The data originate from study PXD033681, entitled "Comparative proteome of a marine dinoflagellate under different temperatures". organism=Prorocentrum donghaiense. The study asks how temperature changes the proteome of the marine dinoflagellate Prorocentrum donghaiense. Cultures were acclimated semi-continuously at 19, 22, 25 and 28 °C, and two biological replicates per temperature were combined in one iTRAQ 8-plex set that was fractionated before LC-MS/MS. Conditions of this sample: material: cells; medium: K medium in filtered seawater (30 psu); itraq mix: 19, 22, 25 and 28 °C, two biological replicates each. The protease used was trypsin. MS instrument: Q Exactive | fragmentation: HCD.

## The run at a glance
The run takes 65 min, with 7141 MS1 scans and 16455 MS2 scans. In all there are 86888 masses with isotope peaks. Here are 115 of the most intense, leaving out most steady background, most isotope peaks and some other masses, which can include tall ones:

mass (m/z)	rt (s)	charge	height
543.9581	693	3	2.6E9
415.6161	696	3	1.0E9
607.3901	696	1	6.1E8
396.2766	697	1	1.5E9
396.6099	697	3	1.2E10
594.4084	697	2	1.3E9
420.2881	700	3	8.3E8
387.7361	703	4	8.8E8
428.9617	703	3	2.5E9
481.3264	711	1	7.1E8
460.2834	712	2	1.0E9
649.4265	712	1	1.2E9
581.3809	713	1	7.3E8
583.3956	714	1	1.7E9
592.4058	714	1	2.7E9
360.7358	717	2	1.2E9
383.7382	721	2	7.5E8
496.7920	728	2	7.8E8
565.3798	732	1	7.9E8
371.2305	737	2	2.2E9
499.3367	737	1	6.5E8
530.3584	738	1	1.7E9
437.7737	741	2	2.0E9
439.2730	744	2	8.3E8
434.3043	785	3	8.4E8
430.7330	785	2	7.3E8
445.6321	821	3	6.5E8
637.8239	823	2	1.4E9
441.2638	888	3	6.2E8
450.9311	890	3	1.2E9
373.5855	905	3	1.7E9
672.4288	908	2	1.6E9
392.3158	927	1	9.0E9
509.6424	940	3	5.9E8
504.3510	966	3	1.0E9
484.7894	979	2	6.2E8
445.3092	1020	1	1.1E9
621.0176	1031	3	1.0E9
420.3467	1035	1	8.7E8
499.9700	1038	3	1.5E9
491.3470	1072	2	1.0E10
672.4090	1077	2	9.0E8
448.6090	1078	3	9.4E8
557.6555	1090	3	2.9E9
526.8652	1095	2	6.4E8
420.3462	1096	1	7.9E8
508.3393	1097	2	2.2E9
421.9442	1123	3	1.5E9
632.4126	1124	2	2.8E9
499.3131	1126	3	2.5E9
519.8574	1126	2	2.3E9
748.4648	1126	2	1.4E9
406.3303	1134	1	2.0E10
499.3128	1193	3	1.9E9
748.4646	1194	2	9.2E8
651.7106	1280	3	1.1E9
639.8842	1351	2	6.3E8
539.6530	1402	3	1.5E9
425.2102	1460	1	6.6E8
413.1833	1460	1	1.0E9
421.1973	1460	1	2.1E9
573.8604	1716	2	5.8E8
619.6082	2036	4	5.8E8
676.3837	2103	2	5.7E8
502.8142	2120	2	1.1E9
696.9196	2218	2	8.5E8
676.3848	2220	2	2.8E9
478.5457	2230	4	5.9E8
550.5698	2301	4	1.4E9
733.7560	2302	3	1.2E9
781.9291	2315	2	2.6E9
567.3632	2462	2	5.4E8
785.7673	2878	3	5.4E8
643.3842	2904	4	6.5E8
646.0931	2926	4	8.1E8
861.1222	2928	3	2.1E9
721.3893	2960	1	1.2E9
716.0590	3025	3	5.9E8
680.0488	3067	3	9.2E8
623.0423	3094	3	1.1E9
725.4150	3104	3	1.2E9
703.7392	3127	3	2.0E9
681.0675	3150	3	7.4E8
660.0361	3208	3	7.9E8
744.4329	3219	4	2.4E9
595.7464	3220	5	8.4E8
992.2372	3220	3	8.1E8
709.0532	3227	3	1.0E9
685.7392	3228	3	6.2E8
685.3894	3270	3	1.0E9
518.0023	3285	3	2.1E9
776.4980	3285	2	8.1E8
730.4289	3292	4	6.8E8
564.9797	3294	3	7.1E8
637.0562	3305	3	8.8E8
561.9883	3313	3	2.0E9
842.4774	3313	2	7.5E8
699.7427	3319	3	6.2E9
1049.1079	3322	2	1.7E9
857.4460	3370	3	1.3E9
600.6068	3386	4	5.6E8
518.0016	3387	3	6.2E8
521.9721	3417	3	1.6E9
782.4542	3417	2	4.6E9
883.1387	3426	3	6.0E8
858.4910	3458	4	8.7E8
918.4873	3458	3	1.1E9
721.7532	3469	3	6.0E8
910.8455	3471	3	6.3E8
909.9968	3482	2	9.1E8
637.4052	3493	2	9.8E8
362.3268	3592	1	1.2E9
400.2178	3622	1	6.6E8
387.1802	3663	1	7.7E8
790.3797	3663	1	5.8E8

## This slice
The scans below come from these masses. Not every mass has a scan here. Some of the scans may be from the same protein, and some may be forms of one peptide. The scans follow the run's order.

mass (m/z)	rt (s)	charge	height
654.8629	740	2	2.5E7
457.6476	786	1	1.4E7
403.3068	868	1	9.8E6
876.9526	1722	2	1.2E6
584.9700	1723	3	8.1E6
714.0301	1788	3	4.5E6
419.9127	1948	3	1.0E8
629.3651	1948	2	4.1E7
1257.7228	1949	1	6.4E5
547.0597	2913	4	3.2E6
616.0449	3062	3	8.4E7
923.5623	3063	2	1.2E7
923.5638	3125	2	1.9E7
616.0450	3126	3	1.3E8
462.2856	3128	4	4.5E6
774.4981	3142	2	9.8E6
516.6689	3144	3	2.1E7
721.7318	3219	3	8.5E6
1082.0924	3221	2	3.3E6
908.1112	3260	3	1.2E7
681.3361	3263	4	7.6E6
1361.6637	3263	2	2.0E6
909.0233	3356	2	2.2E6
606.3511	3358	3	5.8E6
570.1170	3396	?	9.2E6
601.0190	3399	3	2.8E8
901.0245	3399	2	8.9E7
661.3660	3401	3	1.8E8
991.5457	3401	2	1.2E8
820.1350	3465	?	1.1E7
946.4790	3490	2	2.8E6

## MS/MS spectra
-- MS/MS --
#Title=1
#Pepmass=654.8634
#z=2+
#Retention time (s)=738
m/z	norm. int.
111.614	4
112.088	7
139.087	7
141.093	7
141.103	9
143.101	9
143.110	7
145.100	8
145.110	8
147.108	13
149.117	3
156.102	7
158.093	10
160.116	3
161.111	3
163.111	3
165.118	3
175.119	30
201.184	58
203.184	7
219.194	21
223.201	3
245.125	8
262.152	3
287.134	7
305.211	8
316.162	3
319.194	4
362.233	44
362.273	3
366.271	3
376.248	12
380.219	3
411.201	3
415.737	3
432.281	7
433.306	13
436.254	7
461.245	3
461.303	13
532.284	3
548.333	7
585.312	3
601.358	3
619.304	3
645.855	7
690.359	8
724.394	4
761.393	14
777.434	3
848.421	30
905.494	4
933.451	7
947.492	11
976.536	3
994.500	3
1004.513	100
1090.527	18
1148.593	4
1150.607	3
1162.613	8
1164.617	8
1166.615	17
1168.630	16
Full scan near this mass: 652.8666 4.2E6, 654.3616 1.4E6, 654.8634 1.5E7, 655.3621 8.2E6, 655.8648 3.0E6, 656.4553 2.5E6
Matches:
#1 [+304.2054]-GVSAASAGAASR (99%)
Fragment ions: y1 = 175.12, y2 = 262.15, y5 = 461.25, y6 = 532.28, y7 = 619.30, y8 = 690.36, y9 = 761.39, y10 = 848.42, y11 = 947.49, b1 = 362.23, b2 = 461.30, b3 = 548.33, b6 = 777.43, b8 = 905.49, b9 = 976.54, y1-NH3 = 158.09, y2-NH3 = 245.13, y3-NH3 = 316.16, b4-H2O = 601.36, a2 = 433.31, p-H2O++ = 645.86, internal ASAG = 287.13, R-NH3 immonium = 112.09, cleaved tag = 305.21

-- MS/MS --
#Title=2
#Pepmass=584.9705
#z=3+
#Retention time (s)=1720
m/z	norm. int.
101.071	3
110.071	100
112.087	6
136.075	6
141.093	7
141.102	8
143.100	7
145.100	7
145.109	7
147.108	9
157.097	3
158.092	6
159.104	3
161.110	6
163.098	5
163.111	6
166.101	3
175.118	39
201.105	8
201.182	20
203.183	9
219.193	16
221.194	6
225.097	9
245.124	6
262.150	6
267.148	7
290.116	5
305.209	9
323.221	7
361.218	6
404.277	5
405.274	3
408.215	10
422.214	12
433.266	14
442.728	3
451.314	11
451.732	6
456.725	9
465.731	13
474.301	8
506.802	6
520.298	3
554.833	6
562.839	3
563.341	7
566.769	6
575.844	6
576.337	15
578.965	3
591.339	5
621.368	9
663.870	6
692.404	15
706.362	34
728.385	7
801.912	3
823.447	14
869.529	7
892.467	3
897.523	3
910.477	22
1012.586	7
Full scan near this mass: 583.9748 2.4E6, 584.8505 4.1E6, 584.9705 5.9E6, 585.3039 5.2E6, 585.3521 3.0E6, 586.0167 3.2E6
Matches:
#1 [+304.2054]-QSADHSMAFIVSR (99%)
Fragment ions: y1 = 175.12, y2 = 262.15, y3 = 361.22, y4 = 474.30, y5 = 621.37, y6 = 692.40, y7 = 823.45, y8 = 910.48, b1 = 433.27, b2 = 520.30, b3 = 591.34, b4 = 706.36, b5++ = 422.21, b6++ = 465.73, b8++ = 566.77, y1-NH3 = 158.09, y2-NH3 = 245.12, y8-H2O = 892.47, b6-H2O++ = 456.73, a1 = 405.27, a3 = 563.34, p-H2O+++ = 578.97, internal HS = 225.10, internal SMA = 290.12, Q immonium = 101.07, H immonium = 110.07, R-NH3 immonium = 112.09, cleaved tag = 305.21

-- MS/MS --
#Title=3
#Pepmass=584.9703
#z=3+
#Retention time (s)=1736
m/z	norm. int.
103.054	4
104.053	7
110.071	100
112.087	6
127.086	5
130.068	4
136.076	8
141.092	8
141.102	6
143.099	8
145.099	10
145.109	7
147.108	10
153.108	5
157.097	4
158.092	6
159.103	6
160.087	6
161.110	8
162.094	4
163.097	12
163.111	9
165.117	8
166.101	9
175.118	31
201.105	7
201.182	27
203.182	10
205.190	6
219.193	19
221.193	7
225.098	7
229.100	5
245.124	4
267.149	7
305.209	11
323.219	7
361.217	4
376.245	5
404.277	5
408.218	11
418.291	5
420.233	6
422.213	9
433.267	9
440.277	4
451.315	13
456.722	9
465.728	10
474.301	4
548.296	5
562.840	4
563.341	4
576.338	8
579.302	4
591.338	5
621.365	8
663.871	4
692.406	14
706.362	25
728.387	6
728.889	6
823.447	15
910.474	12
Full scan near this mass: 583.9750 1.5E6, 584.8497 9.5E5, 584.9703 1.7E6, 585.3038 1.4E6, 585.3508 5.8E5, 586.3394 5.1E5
The same precursor as scan 2 and at about the same time. Recurring here: scan 2's b6++, y1, y3, y4, y5, y6, y7 and y8.
Matches:
#1 [+304.2054]-QSADHSMAFIVSR (99%)
Fragment ions: y1 = 175.12, y3 = 361.22, y4 = 474.30, y5 = 621.37, y6 = 692.41, y7 = 823.45, y8 = 910.47, b1 = 433.27, b3 = 591.34, b4 = 706.36, b5++ = 422.21, b6++ = 465.73, y1-NH3 = 158.09, y2-NH3 = 245.12, b6-H2O++ = 456.72, a3 = 563.34, internal HS = 225.10, M immonium = 104.05, H immonium = 110.07, R-NH3 immonium = 112.09, cleaved tag = 305.21

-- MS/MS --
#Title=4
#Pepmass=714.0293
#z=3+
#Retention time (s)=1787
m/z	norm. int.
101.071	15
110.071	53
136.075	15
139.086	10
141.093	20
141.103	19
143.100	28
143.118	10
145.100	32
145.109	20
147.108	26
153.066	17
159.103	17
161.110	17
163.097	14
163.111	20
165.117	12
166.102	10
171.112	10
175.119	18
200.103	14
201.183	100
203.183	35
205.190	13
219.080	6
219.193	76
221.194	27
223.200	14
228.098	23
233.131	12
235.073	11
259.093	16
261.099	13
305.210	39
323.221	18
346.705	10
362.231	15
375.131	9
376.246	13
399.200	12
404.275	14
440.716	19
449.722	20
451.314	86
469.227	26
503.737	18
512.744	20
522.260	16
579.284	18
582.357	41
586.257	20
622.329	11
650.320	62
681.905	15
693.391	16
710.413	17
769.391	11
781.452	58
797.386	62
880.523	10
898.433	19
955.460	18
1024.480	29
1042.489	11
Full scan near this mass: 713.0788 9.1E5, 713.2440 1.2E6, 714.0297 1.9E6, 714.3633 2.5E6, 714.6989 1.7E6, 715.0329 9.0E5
Matches:
#1 [+304.2054]-GC[+57.0215]GAFTGSM[+15.9949]AVAQMK[+304.2054] (99%)
Fragment ions: y1 = 451.31, y2 = 582.36, y3 = 710.41, y4 = 781.45, y5 = 880.52, b1 = 362.23, b2 = 522.26, b3 = 579.28, b4 = 650.32, b5 = 797.39, b6 = 898.43, b7 = 955.46, b8 = 1042.49, y3-NH3 = 693.39, b8-H2O = 1024.48, a4 = 622.33, a5 = 769.39, Q immonium = 101.07, cleaved tag = 305.21

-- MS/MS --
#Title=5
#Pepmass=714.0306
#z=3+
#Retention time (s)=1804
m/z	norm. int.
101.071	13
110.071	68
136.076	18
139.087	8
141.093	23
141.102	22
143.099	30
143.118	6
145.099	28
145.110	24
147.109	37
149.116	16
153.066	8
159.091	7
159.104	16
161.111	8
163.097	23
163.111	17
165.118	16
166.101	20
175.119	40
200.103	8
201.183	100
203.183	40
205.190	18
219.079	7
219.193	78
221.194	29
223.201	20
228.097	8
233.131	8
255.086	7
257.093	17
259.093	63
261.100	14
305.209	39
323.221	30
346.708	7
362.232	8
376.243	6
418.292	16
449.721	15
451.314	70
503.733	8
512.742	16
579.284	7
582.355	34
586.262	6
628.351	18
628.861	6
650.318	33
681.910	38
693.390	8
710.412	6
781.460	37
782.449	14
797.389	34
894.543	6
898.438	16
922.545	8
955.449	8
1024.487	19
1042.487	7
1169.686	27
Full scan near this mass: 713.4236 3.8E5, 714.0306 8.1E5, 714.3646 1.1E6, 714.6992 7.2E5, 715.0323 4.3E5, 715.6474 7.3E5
The same precursor as scan 4 and at about the same time. Recurring here: that scan's b5, b6, b7, b8, y1, y2, y3 and y4.
Matches:
#1 [+304.2054]-GC[+57.0215]GAFTGSM[+15.9949]AVAQMK[+304.2054] (99%)
Fragment ions: y1 = 451.31, y2 = 582.36, y3 = 710.41, y4 = 781.46, b1 = 362.23, b3 = 579.28, b4 = 650.32, b5 = 797.39, b6 = 898.44, b7 = 955.45, b8 = 1042.49, y3-NH3 = 693.39, b8-H2O = 1024.49, Q immonium = 101.07, cleaved tag = 305.21

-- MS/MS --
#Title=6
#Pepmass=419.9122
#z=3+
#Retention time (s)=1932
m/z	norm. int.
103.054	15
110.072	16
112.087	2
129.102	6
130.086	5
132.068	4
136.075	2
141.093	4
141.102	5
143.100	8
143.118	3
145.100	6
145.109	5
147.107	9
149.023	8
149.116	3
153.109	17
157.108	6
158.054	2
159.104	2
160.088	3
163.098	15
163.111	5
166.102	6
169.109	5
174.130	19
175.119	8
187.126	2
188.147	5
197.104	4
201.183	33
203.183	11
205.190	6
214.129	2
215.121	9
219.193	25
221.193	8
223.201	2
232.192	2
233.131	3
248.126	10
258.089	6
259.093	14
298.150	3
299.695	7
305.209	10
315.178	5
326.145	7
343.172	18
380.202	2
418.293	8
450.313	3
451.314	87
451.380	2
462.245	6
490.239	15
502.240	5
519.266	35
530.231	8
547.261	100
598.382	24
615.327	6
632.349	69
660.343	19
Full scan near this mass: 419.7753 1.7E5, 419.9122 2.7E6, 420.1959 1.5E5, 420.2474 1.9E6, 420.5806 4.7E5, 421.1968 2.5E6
Matches:
#1 RGEFGIFK[+304.2054] (99%)
Fragment ions: y1 = 451.31, y2 = 598.38, y2++ = 299.70, b2 = 214.13, b3 = 343.17, b4 = 490.24, b5 = 547.26, b6 = 660.34, b2-NH3 = 197.10, b3-NH3 = 326.15, b5-NH3 = 530.23, a3 = 315.18, a4 = 462.25, a5 = 519.27, a6 = 632.35, R-NH3 immonium = 112.09, cleaved tag = 305.21

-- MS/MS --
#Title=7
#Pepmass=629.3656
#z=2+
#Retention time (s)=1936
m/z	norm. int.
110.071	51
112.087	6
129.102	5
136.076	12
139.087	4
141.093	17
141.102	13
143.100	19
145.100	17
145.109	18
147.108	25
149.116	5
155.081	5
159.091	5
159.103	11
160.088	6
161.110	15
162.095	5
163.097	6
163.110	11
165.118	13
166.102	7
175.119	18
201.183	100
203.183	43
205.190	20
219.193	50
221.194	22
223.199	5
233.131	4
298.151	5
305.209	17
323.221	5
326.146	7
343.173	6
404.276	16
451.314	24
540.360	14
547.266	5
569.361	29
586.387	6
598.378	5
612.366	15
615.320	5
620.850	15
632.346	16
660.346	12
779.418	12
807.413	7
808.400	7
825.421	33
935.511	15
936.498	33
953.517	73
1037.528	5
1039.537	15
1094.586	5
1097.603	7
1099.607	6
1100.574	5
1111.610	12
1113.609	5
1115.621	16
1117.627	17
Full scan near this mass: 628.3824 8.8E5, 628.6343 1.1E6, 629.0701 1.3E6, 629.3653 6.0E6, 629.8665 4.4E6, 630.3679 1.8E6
Matches:
#1 RGEFGIFK[+304.2054] (45%)
Fragment ions: y1 = 451.31, y2 = 598.38, b3 = 343.17, b5 = 547.27, b6 = 660.35, b7 = 807.41, b3-NH3 = 326.15, a7 = 779.42, p-NH3++ = 620.85, R-NH3 immonium = 112.09

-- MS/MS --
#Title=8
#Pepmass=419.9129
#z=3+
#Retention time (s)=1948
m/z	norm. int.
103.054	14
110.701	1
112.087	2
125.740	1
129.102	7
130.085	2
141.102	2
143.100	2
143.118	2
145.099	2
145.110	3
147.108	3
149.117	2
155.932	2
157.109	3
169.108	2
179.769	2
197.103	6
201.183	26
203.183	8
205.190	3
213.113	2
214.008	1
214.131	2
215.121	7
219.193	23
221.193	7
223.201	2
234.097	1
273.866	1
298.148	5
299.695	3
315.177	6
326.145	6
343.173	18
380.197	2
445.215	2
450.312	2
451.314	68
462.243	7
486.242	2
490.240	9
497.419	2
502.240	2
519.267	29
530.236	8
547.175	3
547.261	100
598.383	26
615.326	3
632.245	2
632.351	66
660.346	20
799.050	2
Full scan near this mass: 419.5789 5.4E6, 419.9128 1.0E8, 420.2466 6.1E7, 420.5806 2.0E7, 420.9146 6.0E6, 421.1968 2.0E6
The same precursor as scan 6 and at about the same time. Shared peaks include that scan's b2, b3, b4, b5, b6, y1, y2 and y2++.
Matches:
#1 RGEFGIFK[+304.2054] (99%)
Fragment ions: y1 = 451.31, y2 = 598.38, y2++ = 299.70, b2 = 214.13, b3 = 343.17, b4 = 490.24, b5 = 547.26, b6 = 660.35, b2-NH3 = 197.10, b3-NH3 = 326.15, b5-NH3 = 530.24, a3 = 315.18, a4 = 462.24, a5 = 519.27, a6 = 632.35, R-NH3 immonium = 112.09

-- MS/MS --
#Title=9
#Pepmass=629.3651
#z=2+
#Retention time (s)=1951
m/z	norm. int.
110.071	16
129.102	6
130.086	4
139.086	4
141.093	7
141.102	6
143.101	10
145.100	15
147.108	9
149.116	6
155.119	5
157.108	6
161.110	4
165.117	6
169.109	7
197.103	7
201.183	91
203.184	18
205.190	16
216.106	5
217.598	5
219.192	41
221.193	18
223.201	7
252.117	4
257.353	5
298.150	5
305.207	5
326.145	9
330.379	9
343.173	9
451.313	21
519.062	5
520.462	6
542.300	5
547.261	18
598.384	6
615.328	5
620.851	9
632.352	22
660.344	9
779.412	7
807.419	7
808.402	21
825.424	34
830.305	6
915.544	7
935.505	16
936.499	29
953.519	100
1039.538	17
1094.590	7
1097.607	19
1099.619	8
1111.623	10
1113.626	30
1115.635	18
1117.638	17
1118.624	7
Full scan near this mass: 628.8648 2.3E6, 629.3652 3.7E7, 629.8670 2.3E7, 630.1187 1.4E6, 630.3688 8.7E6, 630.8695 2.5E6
Matches:
#1 RGEFGIFK[+304.2054] (50%)
Fragment ions: y1 = 451.31, y2 = 598.38, y5 = 915.54, b3 = 343.17, b5 = 547.26, b6 = 660.34, b7 = 807.42, y7-H2O++ = 542.30, b2-NH3 = 197.10, b3-NH3 = 326.15, a6 = 632.35, a7 = 779.41, p-NH3++ = 620.85

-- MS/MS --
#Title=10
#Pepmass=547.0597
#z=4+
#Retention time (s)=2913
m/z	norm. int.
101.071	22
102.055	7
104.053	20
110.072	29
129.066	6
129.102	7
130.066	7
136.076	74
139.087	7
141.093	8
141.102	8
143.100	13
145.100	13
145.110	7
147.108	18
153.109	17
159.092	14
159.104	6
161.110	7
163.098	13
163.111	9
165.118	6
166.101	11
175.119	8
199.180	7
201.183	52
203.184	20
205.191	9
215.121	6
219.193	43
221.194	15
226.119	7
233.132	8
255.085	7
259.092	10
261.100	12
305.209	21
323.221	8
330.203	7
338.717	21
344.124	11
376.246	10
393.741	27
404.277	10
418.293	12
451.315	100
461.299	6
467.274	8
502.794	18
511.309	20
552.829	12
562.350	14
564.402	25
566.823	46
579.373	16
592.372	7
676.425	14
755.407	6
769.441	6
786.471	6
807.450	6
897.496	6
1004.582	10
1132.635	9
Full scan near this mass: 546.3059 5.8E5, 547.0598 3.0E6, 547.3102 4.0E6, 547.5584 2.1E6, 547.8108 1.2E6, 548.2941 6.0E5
Matches:
#1 [+304.2054]-RLPDFAQYVDPQK[+304.2054] (99%)
Fragment ions: y1 = 451.32, y2 = 579.37, y3 = 676.43, y3++ = 338.72, b4 = 786.47, b4++ = 393.74, b5++ = 467.27, b6 = 1004.58, b6++ = 502.79, b7 = 1132.64, b7++ = 566.82, b10++ = 755.41, y2-NH3 = 562.35, y3-NH3++ = 330.20, b4-NH3 = 769.44, Q immonium = 101.07, Y immonium = 136.08, cleaved tag = 305.21

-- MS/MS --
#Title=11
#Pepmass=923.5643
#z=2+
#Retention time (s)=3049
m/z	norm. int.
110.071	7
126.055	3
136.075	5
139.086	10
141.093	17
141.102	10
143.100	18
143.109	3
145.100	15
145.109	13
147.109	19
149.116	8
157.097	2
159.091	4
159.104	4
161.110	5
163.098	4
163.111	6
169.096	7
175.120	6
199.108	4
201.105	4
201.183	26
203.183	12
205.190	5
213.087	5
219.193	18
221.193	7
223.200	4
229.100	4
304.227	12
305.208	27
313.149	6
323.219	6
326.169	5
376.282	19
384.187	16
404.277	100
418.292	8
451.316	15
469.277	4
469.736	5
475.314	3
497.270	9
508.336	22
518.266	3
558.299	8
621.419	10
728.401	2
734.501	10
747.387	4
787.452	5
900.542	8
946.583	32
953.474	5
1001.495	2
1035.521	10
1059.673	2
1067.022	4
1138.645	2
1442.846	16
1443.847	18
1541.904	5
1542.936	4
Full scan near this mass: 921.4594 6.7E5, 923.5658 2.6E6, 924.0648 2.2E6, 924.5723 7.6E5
Matches:
#1 [+304.2054]-VPTNALPDLIGK[+304.2054] (99%)
Fragment ions: y1 = 451.32, y2 = 508.34, y3 = 621.42, y4 = 734.50, y6 = 946.58, y7 = 1059.67, y11 = 1442.85, b1 = 404.28, b5 = 787.45, b6 = 900.54, a1 = 376.28, internal PTN = 313.15, internal LPD = 326.17, internal PTNA = 384.19, internal PTNAL = 497.27, cleaved tag = 305.21, y11 iso1 = 1443.85

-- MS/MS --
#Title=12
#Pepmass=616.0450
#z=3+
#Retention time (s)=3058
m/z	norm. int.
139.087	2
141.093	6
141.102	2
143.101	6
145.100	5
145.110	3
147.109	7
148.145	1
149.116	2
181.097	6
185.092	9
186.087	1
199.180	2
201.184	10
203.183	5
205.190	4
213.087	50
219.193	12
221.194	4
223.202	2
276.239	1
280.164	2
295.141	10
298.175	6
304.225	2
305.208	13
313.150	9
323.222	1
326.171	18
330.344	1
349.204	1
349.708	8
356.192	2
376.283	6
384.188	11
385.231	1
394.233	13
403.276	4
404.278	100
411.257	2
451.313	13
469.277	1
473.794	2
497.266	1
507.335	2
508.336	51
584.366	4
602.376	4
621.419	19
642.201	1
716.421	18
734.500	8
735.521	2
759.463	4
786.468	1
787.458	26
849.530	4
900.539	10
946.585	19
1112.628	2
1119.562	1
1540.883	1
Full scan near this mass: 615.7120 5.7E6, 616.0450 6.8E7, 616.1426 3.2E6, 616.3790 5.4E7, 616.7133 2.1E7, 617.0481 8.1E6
Same neutral mass as scan 11, at another charge and at about the same time. The peaks in common include scan 11's b1, b5, b6, y1, y2, y3, y4 and y6.
Matches:
#1 [+304.2054]-VPTNALPDLIGK[+304.2054] (99%)
Fragment ions: y1 = 451.31, y2 = 508.34, y3 = 621.42, y4 = 734.50, y5 = 849.53, y6 = 946.59, y6++ = 473.79, b1 = 404.28, b3 = 602.38, b4 = 716.42, b5 = 787.46, b6 = 900.54, b8 = 1112.63, b3-H2O = 584.37, a1 = 376.28, a5 = 759.46, internal PD-CO = 185.09, internal NA = 186.09, internal PD = 213.09, internal PTN-H2O = 295.14, internal PTN = 313.15, internal LPD = 326.17, internal PTNA = 384.19, internal PTNAL = 497.27, cleaved tag = 305.21

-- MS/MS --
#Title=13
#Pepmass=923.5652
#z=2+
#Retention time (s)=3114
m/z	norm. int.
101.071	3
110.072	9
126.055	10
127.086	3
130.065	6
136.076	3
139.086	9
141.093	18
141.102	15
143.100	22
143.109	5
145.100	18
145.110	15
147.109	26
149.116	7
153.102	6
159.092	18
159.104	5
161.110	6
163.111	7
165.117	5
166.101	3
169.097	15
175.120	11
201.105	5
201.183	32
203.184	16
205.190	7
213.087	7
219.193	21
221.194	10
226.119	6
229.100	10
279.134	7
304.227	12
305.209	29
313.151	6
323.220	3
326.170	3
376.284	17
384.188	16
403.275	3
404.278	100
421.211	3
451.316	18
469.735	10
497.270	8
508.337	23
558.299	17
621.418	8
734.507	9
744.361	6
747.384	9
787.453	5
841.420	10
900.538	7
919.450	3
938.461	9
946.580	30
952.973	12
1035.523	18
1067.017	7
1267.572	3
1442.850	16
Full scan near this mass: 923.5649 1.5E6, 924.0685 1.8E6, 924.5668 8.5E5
The same precursor as scan 11. Recurring here: scan 11's b5, b6, y1, y2, y3, y4, y6 and y11.
Matches:
#1 [+304.2054]-VPTNALPDLIGK[+304.2054] (99%)
Fragment ions: y1 = 451.32, y2 = 508.34, y3 = 621.42, y4 = 734.51, y6 = 946.58, y11 = 1442.85, b1 = 404.28, b5 = 787.45, b6 = 900.54, a1 = 376.28, internal LPD = 326.17, internal PTNA = 384.19, internal PTNAL = 497.27, cleaved tag = 305.21

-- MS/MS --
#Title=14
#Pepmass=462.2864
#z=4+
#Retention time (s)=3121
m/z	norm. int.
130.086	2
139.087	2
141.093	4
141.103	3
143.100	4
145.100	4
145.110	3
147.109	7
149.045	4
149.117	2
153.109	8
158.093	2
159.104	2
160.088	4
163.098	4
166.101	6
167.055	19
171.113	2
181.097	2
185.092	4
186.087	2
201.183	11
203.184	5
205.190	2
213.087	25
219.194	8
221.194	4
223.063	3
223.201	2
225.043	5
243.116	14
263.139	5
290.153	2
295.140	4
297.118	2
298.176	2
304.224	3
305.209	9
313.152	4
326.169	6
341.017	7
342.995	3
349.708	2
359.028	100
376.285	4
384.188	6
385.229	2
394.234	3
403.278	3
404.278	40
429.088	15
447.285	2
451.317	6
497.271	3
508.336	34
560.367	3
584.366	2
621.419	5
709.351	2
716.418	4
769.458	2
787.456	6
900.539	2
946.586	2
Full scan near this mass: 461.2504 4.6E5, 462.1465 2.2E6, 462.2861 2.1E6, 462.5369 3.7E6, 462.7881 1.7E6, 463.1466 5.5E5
The same neutral mass as scan 13, in a different charge state and at about the same time. Shared peaks include that scan's b1, b5, b6, y1, y2, y3 and y6.
Matches:
#1 [+304.2054]-VPTNALPDLIGK[+304.2054] (99%)
Fragment ions: y1 = 451.32, y2 = 508.34, y3 = 621.42, y6 = 946.59, b1 = 404.28, b4 = 716.42, b5 = 787.46, b6 = 900.54, b3-H2O = 584.37, a1 = 376.29, internal LPD = 326.17, internal PTNAL = 497.27, cleaved tag = 305.21

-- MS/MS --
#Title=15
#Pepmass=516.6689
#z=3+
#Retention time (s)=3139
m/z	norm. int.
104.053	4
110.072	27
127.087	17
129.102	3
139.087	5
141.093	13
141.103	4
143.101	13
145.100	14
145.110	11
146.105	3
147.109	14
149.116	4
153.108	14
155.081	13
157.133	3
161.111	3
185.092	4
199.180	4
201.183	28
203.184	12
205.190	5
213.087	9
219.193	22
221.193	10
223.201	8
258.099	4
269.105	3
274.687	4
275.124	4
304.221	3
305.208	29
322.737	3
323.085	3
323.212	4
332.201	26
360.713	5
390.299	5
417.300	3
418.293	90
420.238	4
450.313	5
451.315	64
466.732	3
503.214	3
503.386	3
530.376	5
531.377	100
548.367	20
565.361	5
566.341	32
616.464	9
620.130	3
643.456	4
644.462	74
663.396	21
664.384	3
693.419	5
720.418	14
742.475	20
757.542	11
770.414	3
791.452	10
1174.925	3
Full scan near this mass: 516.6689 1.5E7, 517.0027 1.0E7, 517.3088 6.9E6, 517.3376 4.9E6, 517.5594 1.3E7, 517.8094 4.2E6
Matches:
#1 [+304.2054]-ILLIAGPDK[+304.2054] (99%)
Fragment ions: y1 = 451.32, y2 = 566.34, y3 = 663.40, y3++ = 332.20, y4 = 720.42, y4++ = 360.71, y5 = 791.45, b1 = 418.29, b2 = 531.38, b3 = 644.46, b4 = 757.54, a1 = 390.30, a2 = 503.39, a3 = 616.46, internal GP-CO = 127.09, internal GP = 155.08, internal PD-CO = 185.09, internal PD = 213.09

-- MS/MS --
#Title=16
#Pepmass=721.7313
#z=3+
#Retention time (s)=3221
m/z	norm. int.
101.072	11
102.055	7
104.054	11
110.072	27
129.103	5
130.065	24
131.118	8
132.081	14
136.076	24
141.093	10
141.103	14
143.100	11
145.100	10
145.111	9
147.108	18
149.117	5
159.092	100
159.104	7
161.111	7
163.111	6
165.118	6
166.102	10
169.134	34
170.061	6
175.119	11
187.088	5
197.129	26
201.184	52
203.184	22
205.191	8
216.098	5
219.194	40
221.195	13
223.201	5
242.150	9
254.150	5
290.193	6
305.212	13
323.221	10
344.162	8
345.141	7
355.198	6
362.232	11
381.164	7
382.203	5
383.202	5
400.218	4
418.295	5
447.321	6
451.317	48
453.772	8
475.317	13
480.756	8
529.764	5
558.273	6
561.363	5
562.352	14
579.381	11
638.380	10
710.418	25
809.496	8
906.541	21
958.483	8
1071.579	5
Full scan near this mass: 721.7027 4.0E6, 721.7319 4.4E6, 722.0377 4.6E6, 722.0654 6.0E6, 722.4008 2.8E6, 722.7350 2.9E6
Matches:
#1 LQGTLTSQEIWPVMQK[+304.2054] (99%)
Fragment ions: y1 = 451.32, y2 = 579.38, y2++ = 290.19, y3 = 710.42, y4 = 809.50, y5 = 906.54, y5++ = 453.77, b2 = 242.15, b4 = 400.22, b9 = 958.48, b10 = 1071.58, y2-H2O = 561.36, y2-NH3 = 562.35, b4-H2O = 382.20, internal SQE = 345.14, Q immonium = 101.07, E immonium = 102.06, M immonium = 104.05, W immonium = 159.09, cleaved tag = 305.21

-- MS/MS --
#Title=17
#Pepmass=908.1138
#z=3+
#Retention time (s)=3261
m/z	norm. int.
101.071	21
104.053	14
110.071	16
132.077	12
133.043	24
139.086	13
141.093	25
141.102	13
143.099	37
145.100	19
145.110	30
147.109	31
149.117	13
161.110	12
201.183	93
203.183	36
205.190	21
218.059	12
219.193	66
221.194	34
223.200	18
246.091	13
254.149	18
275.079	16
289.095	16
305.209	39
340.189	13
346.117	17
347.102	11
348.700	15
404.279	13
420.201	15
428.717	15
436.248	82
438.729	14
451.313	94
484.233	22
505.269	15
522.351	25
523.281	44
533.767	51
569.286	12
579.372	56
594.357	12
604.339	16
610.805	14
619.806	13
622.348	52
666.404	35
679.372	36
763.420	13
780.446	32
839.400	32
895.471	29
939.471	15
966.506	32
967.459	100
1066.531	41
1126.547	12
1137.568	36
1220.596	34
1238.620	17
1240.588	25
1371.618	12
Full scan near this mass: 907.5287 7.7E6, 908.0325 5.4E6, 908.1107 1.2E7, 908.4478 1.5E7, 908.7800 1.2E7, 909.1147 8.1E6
Matches:
#1 [+304.2054]-MSVGC[+57.0215]QVATLMNC[+57.0215]ADNSGAK[+304.2054] (99%)
Fragment ions: y1 = 451.31, y2 = 522.35, y3 = 579.37, y4 = 666.40, y5 = 780.45, y6 = 895.47, y7 = 966.51, y8 = 1126.55, y9 = 1240.59, y10 = 1371.62, b1 = 436.25, b2 = 523.28, b3 = 622.35, b4 = 679.37, b5 = 839.40, b6 = 967.46, b7 = 1066.53, b8 = 1137.57, b9 = 1238.62, y5-NH3 = 763.42, b2-H2O = 505.27, b3-H2O = 604.34, b9-H2O = 1220.60, a3 = 594.36, internal GC[+57.0215] = 218.06, internal MN = 246.09, internal NC[+57.0215] = 275.08, internal C[+57.0215]Q = 289.10, internal GC[+57.0215]Q = 346.12, internal C[+57.0215]AD = 347.10, Q immonium = 101.07, M immonium = 104.05, C(cam) immonium = 133.04, cleaved tag = 305.21

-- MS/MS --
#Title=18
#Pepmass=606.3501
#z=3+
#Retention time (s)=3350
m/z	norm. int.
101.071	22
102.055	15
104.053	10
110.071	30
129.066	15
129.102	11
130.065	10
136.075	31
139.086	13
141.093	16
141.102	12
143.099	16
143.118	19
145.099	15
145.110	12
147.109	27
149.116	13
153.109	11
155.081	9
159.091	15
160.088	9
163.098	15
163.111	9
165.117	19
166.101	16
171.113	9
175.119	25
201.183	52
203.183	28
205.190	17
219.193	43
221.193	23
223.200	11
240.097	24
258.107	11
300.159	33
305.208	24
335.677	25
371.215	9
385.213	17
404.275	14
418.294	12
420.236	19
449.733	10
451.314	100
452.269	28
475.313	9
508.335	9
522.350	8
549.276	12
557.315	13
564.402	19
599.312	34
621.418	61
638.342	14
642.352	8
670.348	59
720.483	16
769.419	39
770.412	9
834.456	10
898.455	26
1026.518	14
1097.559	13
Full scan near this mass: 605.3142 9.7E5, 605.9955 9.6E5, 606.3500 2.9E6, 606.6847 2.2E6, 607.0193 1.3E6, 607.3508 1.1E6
Matches:
#1 [+304.2054]-FM[+15.9949]AVEQAVGLK[+304.2054] (99%)
Fragment ions: y1 = 451.31, y2 = 564.40, y3 = 621.42, y4 = 720.48, b1 = 452.27, b2 = 599.31, b3 = 670.35, b4 = 769.42, b5 = 898.46, b6 = 1026.52, b7 = 1097.56, b5-CH4SO = 834.46, a3 = 642.35, Q immonium = 101.07, E immonium = 102.06, M immonium = 104.05, cleaved tag = 305.21

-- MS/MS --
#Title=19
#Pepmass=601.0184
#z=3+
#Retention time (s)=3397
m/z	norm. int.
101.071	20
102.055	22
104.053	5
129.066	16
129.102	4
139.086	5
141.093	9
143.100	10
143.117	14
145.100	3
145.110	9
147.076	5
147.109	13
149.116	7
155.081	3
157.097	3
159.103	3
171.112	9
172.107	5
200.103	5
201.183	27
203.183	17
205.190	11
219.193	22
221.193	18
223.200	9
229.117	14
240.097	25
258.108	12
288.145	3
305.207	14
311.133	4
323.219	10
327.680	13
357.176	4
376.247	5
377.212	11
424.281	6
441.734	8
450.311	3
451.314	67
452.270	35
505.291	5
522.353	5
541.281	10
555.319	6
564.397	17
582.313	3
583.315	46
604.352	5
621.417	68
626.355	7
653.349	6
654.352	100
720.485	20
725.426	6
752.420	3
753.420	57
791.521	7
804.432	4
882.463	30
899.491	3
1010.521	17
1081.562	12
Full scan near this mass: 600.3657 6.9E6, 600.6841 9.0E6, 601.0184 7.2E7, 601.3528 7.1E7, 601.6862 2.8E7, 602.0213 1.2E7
Relative to scan 18, the neutral mass is about 16.00 Da lighter. Shared peaks include scan 18's y1, y2, y3 and y4. Moved by the same mass: scan 18's b2 to 583.32, b3 to 654.35, b4 to 753.42, b5 to 882.46, b6 to 1010.52.
Matches:
#1 [+304.2054]-FMAVEQAVGLK[+304.2054] (99%)
Fragment ions: y1 = 451.31, y2 = 564.40, y3 = 621.42, y4 = 720.49, y5 = 791.52, b2 = 583.32, b3 = 654.35, b4 = 753.42, b5 = 882.46, b6 = 1010.52, b7 = 1081.56, a1 = 424.28, a2 = 555.32, a3 = 626.36, a4 = 725.43, internal VG-CO = 129.10, internal AV-CO = 143.12, internal VG = 157.10, internal AV = 171.11, internal QA-CO = 172.11, internal QA = 200.10, internal VE = 229.12, internal EQ-H2O = 240.10, internal EQ = 258.11, internal VEQ = 357.18, Q immonium = 101.07, E immonium = 102.06, M immonium = 104.05, cleaved tag = 305.21

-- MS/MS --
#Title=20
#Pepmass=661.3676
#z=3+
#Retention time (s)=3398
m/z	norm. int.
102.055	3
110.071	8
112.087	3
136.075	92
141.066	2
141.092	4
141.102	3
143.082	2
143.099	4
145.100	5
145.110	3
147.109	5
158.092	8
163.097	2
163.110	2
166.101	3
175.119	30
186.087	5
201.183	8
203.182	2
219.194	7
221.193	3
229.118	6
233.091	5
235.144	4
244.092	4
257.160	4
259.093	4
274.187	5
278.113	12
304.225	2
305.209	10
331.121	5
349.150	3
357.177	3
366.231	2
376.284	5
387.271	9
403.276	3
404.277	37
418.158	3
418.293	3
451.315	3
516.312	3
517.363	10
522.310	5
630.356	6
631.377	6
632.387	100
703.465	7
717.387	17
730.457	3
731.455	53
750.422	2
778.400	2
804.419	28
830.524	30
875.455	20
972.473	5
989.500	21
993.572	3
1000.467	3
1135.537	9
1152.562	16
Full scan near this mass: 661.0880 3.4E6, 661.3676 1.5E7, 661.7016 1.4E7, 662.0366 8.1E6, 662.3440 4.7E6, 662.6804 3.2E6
Matches:
#1 [+304.2054]-VLDVVYNASSNELVR (99%)
Fragment ions: y1 = 175.12, y2 = 274.19, y3 = 387.27, y4 = 516.31, y5 = 630.36, y6 = 717.39, y7 = 804.42, y8 = 875.46, y9 = 989.50, y10 = 1152.56, b1 = 404.28, b2 = 517.36, b3 = 632.39, b4 = 731.46, b5 = 830.52, y1-NH3 = 158.09, y2-NH3 = 257.16, y9-NH3 = 972.47, y10-NH3 = 1135.54, a1 = 376.28, a4 = 703.47, internal NA = 186.09, internal LD = 229.12, internal NE = 244.09, internal YN = 278.11, internal SNE = 331.12, internal YNA = 349.15, internal NEL = 357.18, internal SSNE = 418.16, E immonium = 102.06, R-NH3 immonium = 112.09, Y immonium = 136.08

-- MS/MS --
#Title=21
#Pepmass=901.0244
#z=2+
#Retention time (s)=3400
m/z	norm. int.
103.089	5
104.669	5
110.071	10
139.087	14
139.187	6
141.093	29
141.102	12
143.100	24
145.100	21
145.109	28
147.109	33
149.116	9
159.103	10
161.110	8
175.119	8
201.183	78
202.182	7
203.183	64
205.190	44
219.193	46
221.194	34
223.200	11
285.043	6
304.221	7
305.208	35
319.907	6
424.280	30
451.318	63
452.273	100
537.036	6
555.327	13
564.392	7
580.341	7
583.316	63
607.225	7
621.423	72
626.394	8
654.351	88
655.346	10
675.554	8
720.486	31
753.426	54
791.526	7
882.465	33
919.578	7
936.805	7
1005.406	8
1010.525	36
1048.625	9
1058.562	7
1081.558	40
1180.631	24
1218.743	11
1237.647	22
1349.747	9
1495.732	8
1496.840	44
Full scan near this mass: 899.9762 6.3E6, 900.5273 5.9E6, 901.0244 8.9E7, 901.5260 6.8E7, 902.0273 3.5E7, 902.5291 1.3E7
Same neutral mass as scan 19, at another charge and at about the same time. Recurring here: that scan's b5, b6, b7, y1, y2, y3, y4 and y5.
Matches:
#1 [+304.2054]-FMAVEQAVGLK[+304.2054] (99%)
Fragment ions: y1 = 451.32, y2 = 564.39, y3 = 621.42, y4 = 720.49, y5 = 791.53, y6 = 919.58, y7 = 1048.63, y9 = 1218.74, y10 = 1349.75, b1 = 452.27, b2 = 583.32, b3 = 654.35, b4 = 753.43, b5 = 882.47, b6 = 1010.53, b7 = 1081.56, b8 = 1180.63, b9 = 1237.65, a1 = 424.28, a2 = 555.33

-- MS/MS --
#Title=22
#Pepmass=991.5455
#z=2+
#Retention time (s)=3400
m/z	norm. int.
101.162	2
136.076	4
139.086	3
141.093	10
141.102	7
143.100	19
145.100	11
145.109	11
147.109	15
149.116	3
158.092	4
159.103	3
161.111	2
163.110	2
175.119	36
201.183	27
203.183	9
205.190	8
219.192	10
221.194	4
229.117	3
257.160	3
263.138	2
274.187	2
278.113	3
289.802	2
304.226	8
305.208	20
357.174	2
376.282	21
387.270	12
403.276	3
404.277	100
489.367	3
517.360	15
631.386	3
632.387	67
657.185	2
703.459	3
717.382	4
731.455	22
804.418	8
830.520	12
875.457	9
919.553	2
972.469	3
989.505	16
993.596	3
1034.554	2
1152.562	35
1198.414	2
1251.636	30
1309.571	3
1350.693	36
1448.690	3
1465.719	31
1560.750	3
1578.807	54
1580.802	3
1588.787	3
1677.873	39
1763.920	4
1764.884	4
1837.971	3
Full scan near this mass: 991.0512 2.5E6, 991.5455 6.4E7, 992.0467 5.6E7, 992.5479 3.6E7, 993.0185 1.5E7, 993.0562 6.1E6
Same neutral mass as scan 20, at another charge and at about the same time. Shared peaks include scan 20's y1, y2, y3, y6, y7, y8, y9 and y10.
Matches:
#1 [+304.2054]-VLDVVYNASSNELVR (99%)
Fragment ions: y1 = 175.12, y2 = 274.19, y3 = 387.27, y6 = 717.38, y7 = 804.42, y8 = 875.46, y9 = 989.51, y10 = 1152.56, y11 = 1251.64, y12 = 1350.69, y13 = 1465.72, y14 = 1578.81, b1 = 404.28, b2 = 517.36, b3 = 632.39, b4 = 731.46, b5 = 830.52, b6 = 993.60, y1-NH3 = 158.09, y2-NH3 = 257.16, y9-NH3 = 972.47, y13-NH3 = 1448.69, a1 = 376.28, a2 = 489.37, a4 = 703.46, internal LD = 229.12, internal VY = 263.14, internal YN = 278.11, internal NEL = 357.17, Y immonium = 136.08

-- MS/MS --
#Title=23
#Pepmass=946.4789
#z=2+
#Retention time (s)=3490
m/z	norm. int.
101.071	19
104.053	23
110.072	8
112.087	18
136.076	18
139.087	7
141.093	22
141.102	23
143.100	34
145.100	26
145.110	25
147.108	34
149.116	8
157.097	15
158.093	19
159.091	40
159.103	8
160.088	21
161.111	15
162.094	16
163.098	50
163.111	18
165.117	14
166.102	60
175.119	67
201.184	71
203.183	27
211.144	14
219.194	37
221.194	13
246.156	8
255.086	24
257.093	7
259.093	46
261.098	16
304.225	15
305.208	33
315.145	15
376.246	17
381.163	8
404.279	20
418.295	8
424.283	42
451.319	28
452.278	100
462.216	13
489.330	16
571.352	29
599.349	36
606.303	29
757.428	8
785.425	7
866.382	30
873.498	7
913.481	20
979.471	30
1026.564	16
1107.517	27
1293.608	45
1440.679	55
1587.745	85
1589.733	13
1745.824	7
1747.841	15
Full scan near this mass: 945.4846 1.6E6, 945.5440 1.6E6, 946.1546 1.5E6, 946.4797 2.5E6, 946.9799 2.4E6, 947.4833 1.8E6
Matches:
#1 [+304.2054]-FFWQIMETMQAR (99%)
Fragment ions: y1 = 175.12, y2 = 246.16, y5 = 606.30, y7 = 866.38, y8 = 979.47, y9 = 1107.52, y10 = 1293.61, y11 = 1440.68, b1 = 452.28, b2 = 599.35, b3 = 785.43, b4 = 913.48, b5 = 1026.56, y1-NH3 = 158.09, a1 = 424.28, a2 = 571.35, a3 = 757.43, internal FWQ = 462.22, Q immonium = 101.07, M immonium = 104.05, R-NH3 immonium = 112.09, W immonium = 159.09

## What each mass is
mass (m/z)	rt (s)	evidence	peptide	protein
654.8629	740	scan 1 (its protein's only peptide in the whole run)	[+304.2054]-GVSAASAGAASR	FAD-dependent oxidoreductase 2 FAD-binding domain-containing protein (A0ABN9XX53) (rests on one peptide)
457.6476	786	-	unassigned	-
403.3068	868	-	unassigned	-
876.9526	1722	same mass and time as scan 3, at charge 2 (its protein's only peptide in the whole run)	[+304.2054]-QSADHSMAFIVSR	NAD(P)-binding domain-containing protein (A0ABN9YKZ5) (rests on one peptide)
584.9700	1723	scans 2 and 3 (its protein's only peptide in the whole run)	[+304.2054]-QSADHSMAFIVSR	NAD(P)-binding domain-containing protein (A0ABN9YKZ5) (rests on one peptide)
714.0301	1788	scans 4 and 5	[+304.2054]-GC[+57.0215]GAFTGSM[+15.9949]AVAQMK[+304.2054]	Triosephosphate isomerase (A0ABN9XQS5)
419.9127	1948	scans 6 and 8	RGEFGIFK[+304.2054]	Triosephosphate isomerase (A0ABN9XQS5)
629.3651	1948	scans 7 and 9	RGEFGIFK[+304.2054] (only a guess)	Triosephosphate isomerase (A0ABN9XQS5), if the peptide is right
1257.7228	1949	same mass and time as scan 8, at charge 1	RGEFGIFK[+304.2054]	Triosephosphate isomerase (A0ABN9XQS5)
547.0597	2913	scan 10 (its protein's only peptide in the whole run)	[+304.2054]-RLPDFAQYVDPQK[+304.2054]	Phosphoribulokinase, chloroplastic (A0ABN9QVW8) (rests on one peptide)
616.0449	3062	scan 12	[+304.2054]-VPTNALPDLIGK[+304.2054]	K Homology domain-containing protein (A0ABN9YFX6)
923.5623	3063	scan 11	[+304.2054]-VPTNALPDLIGK[+304.2054]	K Homology domain-containing protein (A0ABN9YFX6)
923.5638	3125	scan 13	[+304.2054]-VPTNALPDLIGK[+304.2054]	K Homology domain-containing protein (A0ABN9YFX6)
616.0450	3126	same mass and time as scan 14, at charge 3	[+304.2054]-VPTNALPDLIGK[+304.2054]	K Homology domain-containing protein (A0ABN9YFX6)
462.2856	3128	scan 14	[+304.2054]-VPTNALPDLIGK[+304.2054]	K Homology domain-containing protein (A0ABN9YFX6)
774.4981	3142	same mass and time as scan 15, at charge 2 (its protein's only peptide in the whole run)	[+304.2054]-ILLIAGPDK[+304.2054]	Uncharacterized protein (A0ABN9TQY6) (rests on one peptide)
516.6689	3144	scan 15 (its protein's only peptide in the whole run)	[+304.2054]-ILLIAGPDK[+304.2054]	Uncharacterized protein (A0ABN9TQY6) (rests on one peptide)
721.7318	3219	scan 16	LQGTLTSQEIWPVMQK[+304.2054]	Glycerol-3-phosphate dehydrogenase [NAD(+)] (A0ABN9QEL8)
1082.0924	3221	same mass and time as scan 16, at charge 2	LQGTLTSQEIWPVMQK[+304.2054]	Glycerol-3-phosphate dehydrogenase [NAD(+)] (A0ABN9QEL8)
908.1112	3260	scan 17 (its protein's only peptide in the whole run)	[+304.2054]-MSVGC[+57.0215]QVATLMNC[+57.0215]ADNSGAK[+304.2054]	60S ribosomal protein L23 (A0ABN9TEB1) (rests on one peptide)
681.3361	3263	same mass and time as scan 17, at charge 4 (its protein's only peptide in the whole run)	[+304.2054]-MSVGC[+57.0215]QVATLMNC[+57.0215]ADNSGAK[+304.2054]	60S ribosomal protein L23 (A0ABN9TEB1) (rests on one peptide)
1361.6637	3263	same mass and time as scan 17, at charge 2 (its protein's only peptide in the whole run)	[+304.2054]-MSVGC[+57.0215]QVATLMNC[+57.0215]ADNSGAK[+304.2054]	60S ribosomal protein L23 (A0ABN9TEB1) (rests on one peptide)
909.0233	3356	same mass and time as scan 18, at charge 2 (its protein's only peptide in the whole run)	[+304.2054]-FM[+15.9949]AVEQAVGLK[+304.2054]	Solute-binding protein family 3/N-terminal domain-containing protein (A0ABN9WNE2) (rests on one peptide)
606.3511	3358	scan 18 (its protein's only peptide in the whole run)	[+304.2054]-FM[+15.9949]AVEQAVGLK[+304.2054]	Solute-binding protein family 3/N-terminal domain-containing protein (A0ABN9WNE2) (rests on one peptide)
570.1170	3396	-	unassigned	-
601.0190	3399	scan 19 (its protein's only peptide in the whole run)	[+304.2054]-FMAVEQAVGLK[+304.2054]	Solute-binding protein family 3/N-terminal domain-containing protein (A0ABN9WNE2) (rests on one peptide)
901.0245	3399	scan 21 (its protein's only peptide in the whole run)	[+304.2054]-FMAVEQAVGLK[+304.2054]	Solute-binding protein family 3/N-terminal domain-containing protein (A0ABN9WNE2) (rests on one peptide)
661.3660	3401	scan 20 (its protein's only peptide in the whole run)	[+304.2054]-VLDVVYNASSNELVR	40S ribosomal protein S8 (A0ABN9UNF4) (rests on one peptide)
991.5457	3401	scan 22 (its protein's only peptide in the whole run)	[+304.2054]-VLDVVYNASSNELVR	40S ribosomal protein S8 (A0ABN9UNF4) (rests on one peptide)
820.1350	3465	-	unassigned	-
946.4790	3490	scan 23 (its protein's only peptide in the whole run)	[+304.2054]-FFWQIMETMQAR	PBP domain-containing protein (A0ABN9WF54) (rests on one peptide)

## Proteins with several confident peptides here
- Scans 4, 5, 6 and 8: 2 peptides of Triosephosphate isomerase (PCOR1329_LOCUS78562, A0ABN9XQS5, Prorocentrum cordatum). These scans cover residues 123-137 and 152-159 of its 330 residues. Scans 7 and 9 may belong here too.